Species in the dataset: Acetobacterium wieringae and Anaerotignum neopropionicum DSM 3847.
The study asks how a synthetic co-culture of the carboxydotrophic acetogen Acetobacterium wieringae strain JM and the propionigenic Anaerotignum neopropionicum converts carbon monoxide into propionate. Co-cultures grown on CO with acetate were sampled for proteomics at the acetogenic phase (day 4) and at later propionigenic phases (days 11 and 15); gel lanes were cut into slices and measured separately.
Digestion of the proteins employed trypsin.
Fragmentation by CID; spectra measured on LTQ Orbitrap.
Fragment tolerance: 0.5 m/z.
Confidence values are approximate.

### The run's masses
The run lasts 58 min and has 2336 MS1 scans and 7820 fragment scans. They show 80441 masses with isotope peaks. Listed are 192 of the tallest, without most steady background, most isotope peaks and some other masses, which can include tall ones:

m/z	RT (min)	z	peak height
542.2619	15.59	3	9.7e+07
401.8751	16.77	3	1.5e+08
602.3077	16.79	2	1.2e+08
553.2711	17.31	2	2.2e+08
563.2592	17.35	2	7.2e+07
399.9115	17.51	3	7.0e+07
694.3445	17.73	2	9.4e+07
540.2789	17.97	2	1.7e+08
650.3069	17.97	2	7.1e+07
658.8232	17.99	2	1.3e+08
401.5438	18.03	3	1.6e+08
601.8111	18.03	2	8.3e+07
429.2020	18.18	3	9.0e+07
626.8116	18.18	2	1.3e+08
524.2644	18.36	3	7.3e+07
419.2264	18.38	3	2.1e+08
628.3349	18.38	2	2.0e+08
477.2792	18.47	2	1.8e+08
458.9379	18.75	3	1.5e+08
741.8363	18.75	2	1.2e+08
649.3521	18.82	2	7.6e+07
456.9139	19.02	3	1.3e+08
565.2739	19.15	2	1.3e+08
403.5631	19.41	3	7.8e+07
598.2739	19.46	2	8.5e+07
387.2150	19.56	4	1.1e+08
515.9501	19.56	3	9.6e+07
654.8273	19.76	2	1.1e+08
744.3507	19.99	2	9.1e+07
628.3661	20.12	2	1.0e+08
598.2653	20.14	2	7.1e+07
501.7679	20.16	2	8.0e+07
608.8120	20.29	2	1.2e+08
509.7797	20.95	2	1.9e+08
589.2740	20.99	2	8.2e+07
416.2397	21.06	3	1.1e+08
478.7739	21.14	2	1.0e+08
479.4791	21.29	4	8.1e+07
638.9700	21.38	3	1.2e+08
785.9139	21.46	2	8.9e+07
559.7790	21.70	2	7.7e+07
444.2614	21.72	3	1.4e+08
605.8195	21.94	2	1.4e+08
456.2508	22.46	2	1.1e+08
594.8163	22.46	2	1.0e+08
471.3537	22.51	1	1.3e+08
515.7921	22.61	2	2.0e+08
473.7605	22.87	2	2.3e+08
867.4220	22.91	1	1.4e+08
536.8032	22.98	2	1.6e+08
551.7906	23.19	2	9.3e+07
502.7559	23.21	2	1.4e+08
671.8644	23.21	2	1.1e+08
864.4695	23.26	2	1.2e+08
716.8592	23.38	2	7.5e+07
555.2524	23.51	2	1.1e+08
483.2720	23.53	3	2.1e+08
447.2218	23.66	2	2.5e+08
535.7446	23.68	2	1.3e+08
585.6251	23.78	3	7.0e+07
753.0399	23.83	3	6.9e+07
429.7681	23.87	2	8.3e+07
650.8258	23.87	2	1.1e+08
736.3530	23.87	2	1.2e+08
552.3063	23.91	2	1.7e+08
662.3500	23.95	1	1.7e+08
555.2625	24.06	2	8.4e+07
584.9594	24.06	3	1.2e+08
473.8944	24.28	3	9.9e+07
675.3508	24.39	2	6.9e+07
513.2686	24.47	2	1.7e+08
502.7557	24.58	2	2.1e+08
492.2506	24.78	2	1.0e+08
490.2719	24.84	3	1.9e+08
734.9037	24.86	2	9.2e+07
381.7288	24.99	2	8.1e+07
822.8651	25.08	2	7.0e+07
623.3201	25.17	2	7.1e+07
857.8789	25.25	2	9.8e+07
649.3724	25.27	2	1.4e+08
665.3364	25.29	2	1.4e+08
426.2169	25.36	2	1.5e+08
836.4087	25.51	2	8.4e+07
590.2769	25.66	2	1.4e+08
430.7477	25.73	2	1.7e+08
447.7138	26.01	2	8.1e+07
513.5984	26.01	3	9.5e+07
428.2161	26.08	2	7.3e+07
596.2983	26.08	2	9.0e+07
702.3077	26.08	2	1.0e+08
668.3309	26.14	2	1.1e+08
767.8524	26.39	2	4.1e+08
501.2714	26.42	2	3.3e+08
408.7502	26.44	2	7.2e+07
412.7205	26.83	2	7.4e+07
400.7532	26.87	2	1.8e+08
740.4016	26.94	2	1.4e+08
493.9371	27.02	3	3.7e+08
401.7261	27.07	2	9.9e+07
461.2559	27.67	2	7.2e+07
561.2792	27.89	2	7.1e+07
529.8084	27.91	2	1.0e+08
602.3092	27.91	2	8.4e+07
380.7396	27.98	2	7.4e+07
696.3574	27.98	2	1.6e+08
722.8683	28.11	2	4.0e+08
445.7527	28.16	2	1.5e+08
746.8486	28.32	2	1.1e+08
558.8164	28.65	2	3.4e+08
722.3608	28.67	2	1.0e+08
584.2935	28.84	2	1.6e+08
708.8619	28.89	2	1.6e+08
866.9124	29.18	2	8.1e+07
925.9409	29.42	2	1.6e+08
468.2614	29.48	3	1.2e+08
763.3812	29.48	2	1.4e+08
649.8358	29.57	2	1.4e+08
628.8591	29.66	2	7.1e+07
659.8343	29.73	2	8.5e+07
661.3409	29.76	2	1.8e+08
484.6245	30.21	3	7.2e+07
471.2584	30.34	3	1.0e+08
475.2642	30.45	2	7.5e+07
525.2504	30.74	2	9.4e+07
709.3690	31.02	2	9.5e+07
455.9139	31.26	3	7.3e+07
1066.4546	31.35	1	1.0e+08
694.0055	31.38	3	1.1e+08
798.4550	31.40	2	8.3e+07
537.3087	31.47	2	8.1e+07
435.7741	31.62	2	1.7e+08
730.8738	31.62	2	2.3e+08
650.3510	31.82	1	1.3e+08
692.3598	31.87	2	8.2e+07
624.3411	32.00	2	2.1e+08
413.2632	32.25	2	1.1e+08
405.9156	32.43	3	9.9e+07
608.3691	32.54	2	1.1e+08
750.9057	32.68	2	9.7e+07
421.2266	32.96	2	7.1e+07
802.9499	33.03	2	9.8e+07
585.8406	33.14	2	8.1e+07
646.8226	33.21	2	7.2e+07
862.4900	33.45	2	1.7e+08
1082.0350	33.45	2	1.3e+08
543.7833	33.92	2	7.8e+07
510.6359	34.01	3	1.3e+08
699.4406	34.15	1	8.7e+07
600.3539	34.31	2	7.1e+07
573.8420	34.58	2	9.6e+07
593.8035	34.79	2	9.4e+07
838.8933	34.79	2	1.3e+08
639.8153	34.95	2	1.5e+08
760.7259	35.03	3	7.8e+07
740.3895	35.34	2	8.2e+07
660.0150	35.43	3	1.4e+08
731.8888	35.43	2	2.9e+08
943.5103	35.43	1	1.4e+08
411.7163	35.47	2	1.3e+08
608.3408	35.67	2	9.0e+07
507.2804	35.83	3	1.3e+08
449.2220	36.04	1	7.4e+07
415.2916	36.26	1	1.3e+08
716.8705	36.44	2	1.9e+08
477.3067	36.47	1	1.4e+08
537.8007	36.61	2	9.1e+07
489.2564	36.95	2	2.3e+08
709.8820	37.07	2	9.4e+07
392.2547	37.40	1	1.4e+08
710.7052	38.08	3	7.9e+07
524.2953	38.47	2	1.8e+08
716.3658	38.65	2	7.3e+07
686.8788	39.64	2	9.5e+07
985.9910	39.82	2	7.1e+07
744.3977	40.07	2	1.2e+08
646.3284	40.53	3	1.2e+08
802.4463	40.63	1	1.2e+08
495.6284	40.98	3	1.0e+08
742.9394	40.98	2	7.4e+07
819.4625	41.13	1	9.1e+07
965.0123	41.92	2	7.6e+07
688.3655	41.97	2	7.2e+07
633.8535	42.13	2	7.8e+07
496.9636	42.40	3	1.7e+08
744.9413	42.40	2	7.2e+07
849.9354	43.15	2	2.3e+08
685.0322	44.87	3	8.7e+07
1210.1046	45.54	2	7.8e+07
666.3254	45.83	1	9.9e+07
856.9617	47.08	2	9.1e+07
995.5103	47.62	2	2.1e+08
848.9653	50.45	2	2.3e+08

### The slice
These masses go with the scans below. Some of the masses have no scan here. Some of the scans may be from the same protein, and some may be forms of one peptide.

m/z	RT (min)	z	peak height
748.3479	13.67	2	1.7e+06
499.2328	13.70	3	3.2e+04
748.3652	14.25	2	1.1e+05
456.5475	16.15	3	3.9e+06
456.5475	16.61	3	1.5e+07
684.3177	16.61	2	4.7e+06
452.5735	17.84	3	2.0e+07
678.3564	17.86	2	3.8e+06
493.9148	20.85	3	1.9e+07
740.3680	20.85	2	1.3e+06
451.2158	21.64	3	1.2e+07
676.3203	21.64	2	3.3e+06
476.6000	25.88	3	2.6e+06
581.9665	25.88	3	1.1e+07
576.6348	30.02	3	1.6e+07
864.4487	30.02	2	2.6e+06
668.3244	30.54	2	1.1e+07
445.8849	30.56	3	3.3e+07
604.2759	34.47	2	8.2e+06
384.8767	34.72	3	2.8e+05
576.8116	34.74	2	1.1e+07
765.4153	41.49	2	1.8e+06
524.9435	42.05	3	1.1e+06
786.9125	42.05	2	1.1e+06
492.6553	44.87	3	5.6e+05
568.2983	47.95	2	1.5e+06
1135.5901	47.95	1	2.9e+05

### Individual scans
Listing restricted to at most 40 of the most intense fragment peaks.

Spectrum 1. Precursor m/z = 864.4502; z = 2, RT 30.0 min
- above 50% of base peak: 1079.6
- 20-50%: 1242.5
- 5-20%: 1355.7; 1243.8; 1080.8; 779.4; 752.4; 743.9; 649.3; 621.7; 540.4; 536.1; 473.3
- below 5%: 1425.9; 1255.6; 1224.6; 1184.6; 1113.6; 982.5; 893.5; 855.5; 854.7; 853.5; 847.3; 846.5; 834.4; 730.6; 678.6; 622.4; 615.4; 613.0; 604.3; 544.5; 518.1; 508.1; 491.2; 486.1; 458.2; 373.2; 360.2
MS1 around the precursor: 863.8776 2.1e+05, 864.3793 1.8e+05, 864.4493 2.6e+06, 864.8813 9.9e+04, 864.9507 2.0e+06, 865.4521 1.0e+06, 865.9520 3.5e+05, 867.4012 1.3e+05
Call: GIAMIYPETHAAGIGAR (0.99)
Ion assignments: 473.3 [y(5)], 615.4 [y(7)], 752.4 [y(8)], 853.5 [y(9)], 982.5 [y(10)], 1079.6 [y(11)], 540.4 [y(11)++], 1242.5 [y(12)], 621.7 [y(12)++], 1355.7 [y(13)], 678.6 [y(13)++], 743.9 [y(14)++], 779.4 [y(15)++], 373.2 [b(4)], 649.3 [b(6)], 1113.6 [b(10)], 1184.6 [b(11)], 1255.6 [b(12)], 1425.9 [b(14)], 1224.6 [y(12)-H2O], 458.2 [a(5)]

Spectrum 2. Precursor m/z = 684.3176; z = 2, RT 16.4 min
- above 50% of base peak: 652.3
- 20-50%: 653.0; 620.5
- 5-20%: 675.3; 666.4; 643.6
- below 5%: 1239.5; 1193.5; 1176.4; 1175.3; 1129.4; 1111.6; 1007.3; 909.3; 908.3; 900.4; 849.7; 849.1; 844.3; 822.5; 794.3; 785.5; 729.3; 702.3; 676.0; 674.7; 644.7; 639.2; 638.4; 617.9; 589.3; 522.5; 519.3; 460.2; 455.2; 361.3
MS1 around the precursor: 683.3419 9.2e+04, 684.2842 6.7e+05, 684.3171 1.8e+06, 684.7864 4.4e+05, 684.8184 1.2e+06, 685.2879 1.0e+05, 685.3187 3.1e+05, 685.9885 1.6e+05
Call: KGAM(+15.99)DM(+15.99)LEVADR (0.99)
Ion assignments: 460.2 [y(4)], 1239.5 [y(11)], 620.5 [y(11)++], 519.3 [b(5)], 666.4 [b(6)], 908.3 [b(8)], 1193.5 [b(11)], 638.4 [a(6)], 675.3 [precursor-H2O++], 909.3 [b(8) iso1]

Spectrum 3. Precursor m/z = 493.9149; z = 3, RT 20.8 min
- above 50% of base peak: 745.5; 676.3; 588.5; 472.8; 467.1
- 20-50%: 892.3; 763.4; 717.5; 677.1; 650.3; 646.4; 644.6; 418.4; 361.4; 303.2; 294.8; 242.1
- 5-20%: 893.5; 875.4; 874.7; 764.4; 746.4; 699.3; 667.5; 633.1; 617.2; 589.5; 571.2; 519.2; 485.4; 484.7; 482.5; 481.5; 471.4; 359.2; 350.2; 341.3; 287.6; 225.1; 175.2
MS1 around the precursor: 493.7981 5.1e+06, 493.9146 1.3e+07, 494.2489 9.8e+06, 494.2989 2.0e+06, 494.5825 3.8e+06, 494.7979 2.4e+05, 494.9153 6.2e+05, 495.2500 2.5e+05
Call: KGAM(+15.99)DMLEVADRK (0.98)
Ion assignments: 303.2 [y(2)], 418.4 [y(3)], 588.5 [y(5)], 294.8 [y(5)++], 717.5 [y(6)], 359.2 [y(6)++], 481.5 [y(8)++], 676.3 [y(12)++], 519.2 [b(5)], 650.3 [b(6)], 763.4 [b(7)], 892.3 [b(8)], 471.4 [y(4)-H2O], 571.2 [y(5)-NH3], 350.2 [y(6)-H2O++], 667.5 [b(12)++ or y(12)-H2O++], 764.4 [b(7) iso1], 893.5 [b(8) iso1]

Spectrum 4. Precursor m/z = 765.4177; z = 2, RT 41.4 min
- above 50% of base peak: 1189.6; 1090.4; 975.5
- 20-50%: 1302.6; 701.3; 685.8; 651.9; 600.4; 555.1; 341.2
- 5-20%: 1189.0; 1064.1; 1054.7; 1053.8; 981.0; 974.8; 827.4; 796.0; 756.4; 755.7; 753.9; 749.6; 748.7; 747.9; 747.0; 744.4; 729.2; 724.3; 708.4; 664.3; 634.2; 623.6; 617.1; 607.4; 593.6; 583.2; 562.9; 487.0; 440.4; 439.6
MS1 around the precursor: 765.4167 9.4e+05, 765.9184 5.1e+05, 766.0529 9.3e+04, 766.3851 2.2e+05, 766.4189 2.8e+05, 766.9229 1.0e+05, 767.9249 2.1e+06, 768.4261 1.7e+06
Call: NILVDPEAADVVFK (0.99)
Ion assignments: 607.4 [y(5)], 439.6 [y(8)++], 975.5 [y(9)], 1090.4 [y(10)], 1189.6 [y(11)], 1302.6 [y(12)], 651.9 [y(12)++], 708.4 [y(13)++], 341.2 [b(3)], 555.1 [b(5)], 634.2 [b(6)-H2O], 756.4 [precursor-H2O++]

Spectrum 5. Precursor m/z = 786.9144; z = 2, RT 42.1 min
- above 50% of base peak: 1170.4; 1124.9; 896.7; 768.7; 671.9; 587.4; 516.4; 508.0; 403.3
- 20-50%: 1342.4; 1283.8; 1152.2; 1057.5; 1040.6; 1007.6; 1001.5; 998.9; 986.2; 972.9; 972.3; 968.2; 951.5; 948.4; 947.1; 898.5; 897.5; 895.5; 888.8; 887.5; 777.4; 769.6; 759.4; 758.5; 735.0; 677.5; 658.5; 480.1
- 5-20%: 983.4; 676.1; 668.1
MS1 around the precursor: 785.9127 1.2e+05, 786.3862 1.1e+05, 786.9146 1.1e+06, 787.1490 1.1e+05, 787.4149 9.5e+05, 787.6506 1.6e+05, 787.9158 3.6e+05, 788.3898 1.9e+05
Call: NLAC(+57.02)IIETAAINNR (0.99)
Ion assignments: 403.3 [y(3)], 516.4 [y(4)], 587.4 [y(5)], 658.5 [y(6)], 759.4 [y(7)], 888.8 [y(8)], 1001.5 [y(9)], 1057.5 [b(10)], 1040.6 [b(10)-NH3], 887.5 [a(8)], 777.4 [precursor-H2O++]

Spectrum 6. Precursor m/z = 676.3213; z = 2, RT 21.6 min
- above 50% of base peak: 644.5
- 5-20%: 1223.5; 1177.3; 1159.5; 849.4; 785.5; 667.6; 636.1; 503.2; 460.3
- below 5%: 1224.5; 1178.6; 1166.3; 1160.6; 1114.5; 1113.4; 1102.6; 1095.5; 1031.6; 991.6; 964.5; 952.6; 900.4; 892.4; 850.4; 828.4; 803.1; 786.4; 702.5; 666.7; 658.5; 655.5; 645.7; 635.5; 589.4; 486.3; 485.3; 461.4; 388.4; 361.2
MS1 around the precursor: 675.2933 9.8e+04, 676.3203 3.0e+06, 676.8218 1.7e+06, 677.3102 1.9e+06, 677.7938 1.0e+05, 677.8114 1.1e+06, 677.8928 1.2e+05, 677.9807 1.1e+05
Compared with scan 2, the neutral mass is about 15.99 Da lighter. The peaks in common include scan 2's y(4). Shifted by that mass: that scan's b(5) to 503.2, b(8) to 892.4, y(11) to 1223.5.
Call: KGAMDM(+15.99)LEVADR (0.99)
Ion assignments: 361.2 [y(3)], 460.3 [y(4)], 589.4 [y(5)], 702.5 [y(6)], 849.4 [y(7)], 964.5 [y(8)], 1095.5 [y(9)], 1223.5 [y(11)], 503.2 [b(5)], 892.4 [b(8)], 991.6 [b(9)], 1159.5 [b(11)-H2O], 667.6 [precursor-H2O++], 461.4 [y(4) iso1], 850.4 [y(7) iso1], 1224.5 [y(11) iso1]

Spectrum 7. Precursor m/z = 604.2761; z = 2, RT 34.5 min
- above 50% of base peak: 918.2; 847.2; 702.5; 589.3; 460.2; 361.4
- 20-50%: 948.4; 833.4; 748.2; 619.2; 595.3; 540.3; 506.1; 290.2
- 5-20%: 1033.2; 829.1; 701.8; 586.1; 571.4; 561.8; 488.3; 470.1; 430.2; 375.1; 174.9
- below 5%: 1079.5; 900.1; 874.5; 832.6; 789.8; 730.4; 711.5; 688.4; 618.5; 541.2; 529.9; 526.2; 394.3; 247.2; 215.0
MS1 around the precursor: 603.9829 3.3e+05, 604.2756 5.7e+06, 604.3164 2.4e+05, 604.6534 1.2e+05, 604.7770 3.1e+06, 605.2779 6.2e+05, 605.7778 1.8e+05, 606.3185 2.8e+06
Relative to scan 6, this peptide measures about 144.09 Da lighter. Shared peaks include scan 6's y(3), y(4), y(5) and y(6). Moved by the same mass: scan 6's b(8) to 748.2 (b(7) here), b(9) to 847.2 (b(8) here), y(11) to 1079.5 (y(9) here).
Call: GAMDMLEVADR (0.99)
Ion assignments: 174.9 [y(1)], 290.2 [y(2)], 361.4 [y(3)], 460.2 [y(4)], 589.3 [y(5)], 702.5 [y(6)], 833.4 [y(7)], 948.4 [y(8)], 1079.5 [y(9)], 540.3 [y(9)++], 375.1 [b(4)], 506.1 [b(5)], 619.2 [b(6)], 748.2 [b(7)], 847.2 [b(8)], 918.2 [b(9)], 1033.2 [b(10)], 571.4 [y(5)-H2O], 488.3 [b(5)-H2O], 730.4 [b(7)-H2O], 595.3 [precursor-H2O++]

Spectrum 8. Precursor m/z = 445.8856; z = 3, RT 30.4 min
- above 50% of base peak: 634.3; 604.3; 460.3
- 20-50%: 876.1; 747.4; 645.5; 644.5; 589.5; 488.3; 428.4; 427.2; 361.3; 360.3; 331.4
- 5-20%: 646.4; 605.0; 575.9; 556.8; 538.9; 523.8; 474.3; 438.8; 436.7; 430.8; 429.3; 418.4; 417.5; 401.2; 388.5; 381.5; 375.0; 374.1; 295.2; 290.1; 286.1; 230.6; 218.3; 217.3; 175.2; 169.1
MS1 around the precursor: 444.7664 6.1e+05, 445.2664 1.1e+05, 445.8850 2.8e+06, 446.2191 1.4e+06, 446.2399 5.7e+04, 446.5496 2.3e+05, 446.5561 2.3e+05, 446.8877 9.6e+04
Against scan 6, this peptide measures about 15.99 Da lighter. The peaks in common include that scan's y(3), y(4) and y(5).
Call: KGAMDMLEVADR (0.99)
Ion assignments: 175.2 [y(1)], 290.1 [y(2)], 361.3 [y(3)], 460.3 [y(4)], 589.5 [y(5)], 295.2 [y(5)++], 417.5 [y(7)++], 575.9 [y(10)++], 604.3 [y(11)++], 634.3 [b(6)], 747.4 [b(7)], 374.1 [b(7)++], 438.8 [b(8)++], 488.3 [b(9)++], 523.8 [b(10)++], 169.1 [b(2)-NH3]

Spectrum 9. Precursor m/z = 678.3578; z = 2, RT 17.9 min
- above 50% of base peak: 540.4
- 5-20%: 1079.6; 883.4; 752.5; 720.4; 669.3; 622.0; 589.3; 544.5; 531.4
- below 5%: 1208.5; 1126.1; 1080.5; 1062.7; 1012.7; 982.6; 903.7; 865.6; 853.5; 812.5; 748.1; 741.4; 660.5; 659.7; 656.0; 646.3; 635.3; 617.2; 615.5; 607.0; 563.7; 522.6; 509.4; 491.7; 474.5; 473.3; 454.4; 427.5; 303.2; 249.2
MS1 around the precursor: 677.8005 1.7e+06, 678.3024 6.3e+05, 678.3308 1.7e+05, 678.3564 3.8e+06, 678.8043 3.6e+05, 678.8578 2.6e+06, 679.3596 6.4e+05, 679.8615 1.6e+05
Relative to scan 1, this peptide measures about 372.18 Da lighter. Recurring here: scan 1's y(5), y(7), y(8), y(9), y(11), y(11)++ and y(12)++. Moved by the same mass: that scan's b(10) to 741.4 (b(6) here), b(11) to 812.5 (b(7) here), b(12) to 883.4 (b(8) here).
Call: IYPETHAAGIGAR (0.99)
Ion assignments: 473.3 [y(5)], 544.5 [y(6)], 615.5 [y(7)], 752.5 [y(8)], 853.5 [y(9)], 427.5 [y(9)++], 1079.6 [y(11)], 540.4 [y(11)++], 622.0 [y(12)++], 741.4 [b(6)], 812.5 [b(7)], 883.4 [b(8)], 531.4 [y(11)-H2O++], 1080.5 [y(11) iso1]

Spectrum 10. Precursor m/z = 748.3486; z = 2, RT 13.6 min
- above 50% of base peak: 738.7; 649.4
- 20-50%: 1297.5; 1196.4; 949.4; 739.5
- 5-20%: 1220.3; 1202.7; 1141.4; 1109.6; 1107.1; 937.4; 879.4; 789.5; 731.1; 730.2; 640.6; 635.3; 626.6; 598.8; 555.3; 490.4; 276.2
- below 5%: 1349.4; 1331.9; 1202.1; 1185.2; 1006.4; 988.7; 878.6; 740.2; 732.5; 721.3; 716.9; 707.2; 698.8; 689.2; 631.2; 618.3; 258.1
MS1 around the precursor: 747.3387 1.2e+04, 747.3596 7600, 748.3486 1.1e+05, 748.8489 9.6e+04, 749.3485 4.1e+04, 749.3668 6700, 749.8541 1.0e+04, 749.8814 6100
Call: VVTSC(+57.02)C(+57.02)GNQTIEK (0.99)
Ion assignments: 276.2 [y(2)], 490.4 [y(4)], 618.3 [y(5)], 732.5 [y(6)], 789.5 [y(7)], 949.4 [y(8)], 1109.6 [y(9)], 555.3 [y(9)++], 1196.4 [y(10)], 598.8 [y(10)++], 1297.5 [y(11)], 649.4 [y(11)++], 698.8 [y(12)++], 707.2 [b(6)], 1006.4 [b(9)], 1220.3 [b(11)], 1349.4 [b(12)], 258.1 [y(2)-H2O], 640.6 [y(11)-H2O++], 689.2 [b(6)-H2O]

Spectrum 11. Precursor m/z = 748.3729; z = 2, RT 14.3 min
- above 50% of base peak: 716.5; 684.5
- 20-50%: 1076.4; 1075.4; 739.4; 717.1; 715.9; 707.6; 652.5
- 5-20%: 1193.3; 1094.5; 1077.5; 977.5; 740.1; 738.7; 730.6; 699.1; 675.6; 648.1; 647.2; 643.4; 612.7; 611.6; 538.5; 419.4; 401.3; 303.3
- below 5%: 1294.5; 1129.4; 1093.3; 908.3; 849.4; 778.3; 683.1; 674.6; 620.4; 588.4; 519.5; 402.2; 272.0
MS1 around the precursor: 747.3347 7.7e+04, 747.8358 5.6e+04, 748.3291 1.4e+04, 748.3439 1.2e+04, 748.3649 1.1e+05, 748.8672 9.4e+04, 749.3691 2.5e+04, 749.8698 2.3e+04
Call: unassigned

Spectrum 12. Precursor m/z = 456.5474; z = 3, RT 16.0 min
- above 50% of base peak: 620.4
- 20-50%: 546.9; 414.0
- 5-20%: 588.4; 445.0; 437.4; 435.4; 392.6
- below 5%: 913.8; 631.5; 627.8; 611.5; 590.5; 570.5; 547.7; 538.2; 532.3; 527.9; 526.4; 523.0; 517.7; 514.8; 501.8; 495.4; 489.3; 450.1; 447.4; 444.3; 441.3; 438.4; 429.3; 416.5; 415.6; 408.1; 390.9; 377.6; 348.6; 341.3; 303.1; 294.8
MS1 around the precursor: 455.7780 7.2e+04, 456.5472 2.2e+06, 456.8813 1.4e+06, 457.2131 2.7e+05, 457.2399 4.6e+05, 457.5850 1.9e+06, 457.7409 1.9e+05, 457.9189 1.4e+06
Compared with scan 3, this peptide measures about 112.10 Da lighter. Shared peaks include that scan's y(2), y(5) and y(5)++. Shifted by that mass, divided by the ion's charge: that scan's b(6) to 538.2 (b(5) here), y(12)++ to 620.4 (y(10)++ here).
Call: GAM(+15.99)DM(+15.99)LEVADRK (0.99)
Ion assignments: 303.1 [y(2)], 588.4 [y(5)], 294.8 [y(5)++], 546.9 [y(9)++], 620.4 [y(10)++], 414.0 [y(10)+++], 538.2 [b(5)]

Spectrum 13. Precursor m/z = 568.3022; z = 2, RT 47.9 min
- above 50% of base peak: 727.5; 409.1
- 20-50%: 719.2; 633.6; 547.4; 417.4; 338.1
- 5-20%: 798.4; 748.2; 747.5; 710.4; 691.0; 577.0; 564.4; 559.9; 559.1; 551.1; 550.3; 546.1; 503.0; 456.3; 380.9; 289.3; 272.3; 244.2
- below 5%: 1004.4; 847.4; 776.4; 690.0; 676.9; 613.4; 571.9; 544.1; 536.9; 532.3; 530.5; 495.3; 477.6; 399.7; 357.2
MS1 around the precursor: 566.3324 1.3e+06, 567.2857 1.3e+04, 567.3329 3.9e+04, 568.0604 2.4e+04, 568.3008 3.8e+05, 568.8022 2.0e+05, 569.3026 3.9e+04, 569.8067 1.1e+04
Call: (-17.03)-QLLAYFQNR (0.99)
Ion assignments: 289.3 [y(2)], 417.4 [y(3)], 564.4 [y(4)], 727.5 [y(5)], 798.4 [y(6)], 399.7 [y(6)++], 456.3 [y(7)++], 338.1 [b(3)], 409.1 [b(4)], 719.2 [b(6)], 847.4 [b(7)], 272.3 [y(2)-NH3], 547.4 [y(4)-NH3], 710.4 [y(5)-NH3], 559.1 [precursor-H2O++]

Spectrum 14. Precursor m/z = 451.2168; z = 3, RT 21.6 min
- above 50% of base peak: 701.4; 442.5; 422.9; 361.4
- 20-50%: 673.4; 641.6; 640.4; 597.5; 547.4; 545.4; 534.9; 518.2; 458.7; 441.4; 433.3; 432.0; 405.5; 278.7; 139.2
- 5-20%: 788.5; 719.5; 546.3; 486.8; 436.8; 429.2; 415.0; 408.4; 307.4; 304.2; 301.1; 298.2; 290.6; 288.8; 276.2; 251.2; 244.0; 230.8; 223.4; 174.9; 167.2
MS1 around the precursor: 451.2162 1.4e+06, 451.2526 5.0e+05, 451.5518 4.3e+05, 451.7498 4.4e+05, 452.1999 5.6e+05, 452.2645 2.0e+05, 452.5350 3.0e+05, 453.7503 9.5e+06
Call: KGAMDM(+15.99)LEVADR (0.60) / KGAM(+15.99)DMLEVADR (0.30)
Ion assignments for the leading candidate: 174.9 [y(1)], 361.4 [y(3)], 230.8 [y(4)++]

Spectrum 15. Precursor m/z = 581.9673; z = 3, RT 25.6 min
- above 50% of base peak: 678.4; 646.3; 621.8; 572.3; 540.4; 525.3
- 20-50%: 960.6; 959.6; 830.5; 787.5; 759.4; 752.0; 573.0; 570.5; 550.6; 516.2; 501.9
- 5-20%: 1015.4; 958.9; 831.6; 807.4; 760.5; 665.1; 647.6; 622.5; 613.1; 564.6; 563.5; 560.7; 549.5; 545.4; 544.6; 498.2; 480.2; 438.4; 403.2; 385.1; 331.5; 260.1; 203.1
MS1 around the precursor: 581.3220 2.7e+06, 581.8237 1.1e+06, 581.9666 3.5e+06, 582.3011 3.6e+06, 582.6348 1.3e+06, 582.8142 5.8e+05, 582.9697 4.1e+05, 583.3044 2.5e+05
Compared with scan 1, the neutral mass is about 15.99 Da heavier. The peaks in common include that scan's y(11)++, y(12)++ and y(13)++. Moved by the same mass, divided by the ion's charge: that scan's b(6) to 665.1, y(15)++ to 787.5.
Call: GIAM(+15.99)IYPETHAAGIGAR (0.75) / something unlisted (0.25)
Ion assignments: 540.4 [y(11)++], 621.8 [y(12)++], 678.4 [y(13)++], 787.5 [y(15)++], 525.3 [y(15)+++], 501.9 [b(5)], 665.1 [b(6)], 613.1 [y(12)-NH3++ or y(12)-H2O++], 752.0 [y(8) or y(14)++]

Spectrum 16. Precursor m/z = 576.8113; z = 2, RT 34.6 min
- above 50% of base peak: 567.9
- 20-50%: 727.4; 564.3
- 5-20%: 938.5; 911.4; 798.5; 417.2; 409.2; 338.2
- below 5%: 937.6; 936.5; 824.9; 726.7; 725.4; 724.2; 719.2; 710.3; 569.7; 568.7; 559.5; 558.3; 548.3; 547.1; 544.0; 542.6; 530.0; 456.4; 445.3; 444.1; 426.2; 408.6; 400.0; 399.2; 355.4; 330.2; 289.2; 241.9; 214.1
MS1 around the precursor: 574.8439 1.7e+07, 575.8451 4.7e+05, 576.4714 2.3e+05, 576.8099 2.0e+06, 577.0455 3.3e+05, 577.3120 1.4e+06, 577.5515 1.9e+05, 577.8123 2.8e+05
Compared with scan 13, the neutral mass is about 17.02 Da heavier. Shared peaks include scan 13's y(2), y(3), y(4), y(5) and y(6). Shifted by that mass: scan 13's b(4) to 426.2.
Call: QLLAYFQNR (0.99)
Ion assignments: 289.2 [y(2)], 417.2 [y(3)], 564.3 [y(4)], 727.4 [y(5)], 798.5 [y(6)], 911.4 [y(7)], 426.2 [b(4)], 338.2 [b(3)-NH3], 409.2 [b(4)-NH3], 214.1 [a(2)], 567.9 [precursor-H2O++]

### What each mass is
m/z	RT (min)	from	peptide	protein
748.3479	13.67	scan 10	VVTSC(+57.02)C(+57.02)GNQTIEK	Pyrimidine-specific ribonucleoside hydrolase RihA (A0A136WFF1)
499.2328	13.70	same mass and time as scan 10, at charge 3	VVTSC(+57.02)C(+57.02)GNQTIEK	Pyrimidine-specific ribonucleoside hydrolase RihA (A0A136WFF1)
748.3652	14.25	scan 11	unassigned	-
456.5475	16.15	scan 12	GAM(+15.99)DM(+15.99)LEVADRK	fldB
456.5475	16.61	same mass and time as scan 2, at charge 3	KGAM(+15.99)DM(+15.99)LEVADR	fldB
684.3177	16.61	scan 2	KGAM(+15.99)DM(+15.99)LEVADR	fldB
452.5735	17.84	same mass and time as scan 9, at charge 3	IYPETHAAGIGAR	fldB
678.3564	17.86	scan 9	IYPETHAAGIGAR	fldB
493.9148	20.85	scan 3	KGAM(+15.99)DMLEVADRK	fldB
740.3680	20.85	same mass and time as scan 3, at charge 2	KGAM(+15.99)DMLEVADRK	fldB
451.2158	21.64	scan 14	KGAMDM(+15.99)LEVADR (site uncertain)	fldB
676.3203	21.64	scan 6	KGAMDM(+15.99)LEVADR	fldB
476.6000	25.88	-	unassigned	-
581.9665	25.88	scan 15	GIAM(+15.99)IYPETHAAGIGAR (uncertain)	fldB, if the peptide is right
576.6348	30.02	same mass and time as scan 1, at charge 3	GIAMIYPETHAAGIGAR	fldB
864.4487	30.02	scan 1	GIAMIYPETHAAGIGAR	fldB
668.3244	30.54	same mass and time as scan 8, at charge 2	KGAMDMLEVADR	fldB
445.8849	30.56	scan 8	KGAMDMLEVADR	fldB
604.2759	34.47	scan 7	GAMDMLEVADR	fldB
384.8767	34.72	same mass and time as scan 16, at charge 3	QLLAYFQNR	fldB
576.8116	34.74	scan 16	QLLAYFQNR	fldB
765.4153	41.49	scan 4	NILVDPEAADVVFK	Pyrimidine-specific ribonucleoside hydrolase RihA (A0A136WFF1)
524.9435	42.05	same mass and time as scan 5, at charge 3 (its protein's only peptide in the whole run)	NLAC(+57.02)IIETAAINNR	hprK (rests on one peptide)
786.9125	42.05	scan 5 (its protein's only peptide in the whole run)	NLAC(+57.02)IIETAAINNR	hprK (rests on one peptide)
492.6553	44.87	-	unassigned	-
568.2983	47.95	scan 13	(-17.03)-QLLAYFQNR	fldB
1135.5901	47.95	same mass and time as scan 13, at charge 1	(-17.03)-QLLAYFQNR	fldB

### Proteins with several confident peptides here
- Scans 1, 2, 3, 6, 7, 8, 9, 12, 13, 14 and 16: 7 peptides of R-phenyllactate dehydratase subunit alpha (fldB, A0A136WE19, Anaerotignum neopropionicum). These scans cover residues 11-19 and 50-79 of its 422 residues. Scan 15 may belong here too.
- Scans 4 and 10: 2 peptides of Pyrimidine-specific ribonucleoside hydrolase RihA (rihA_2, A0A136WFF1, Anaerotignum neopropionicum). These scans cover residues 33-45 and 166-179 of its 313 residues.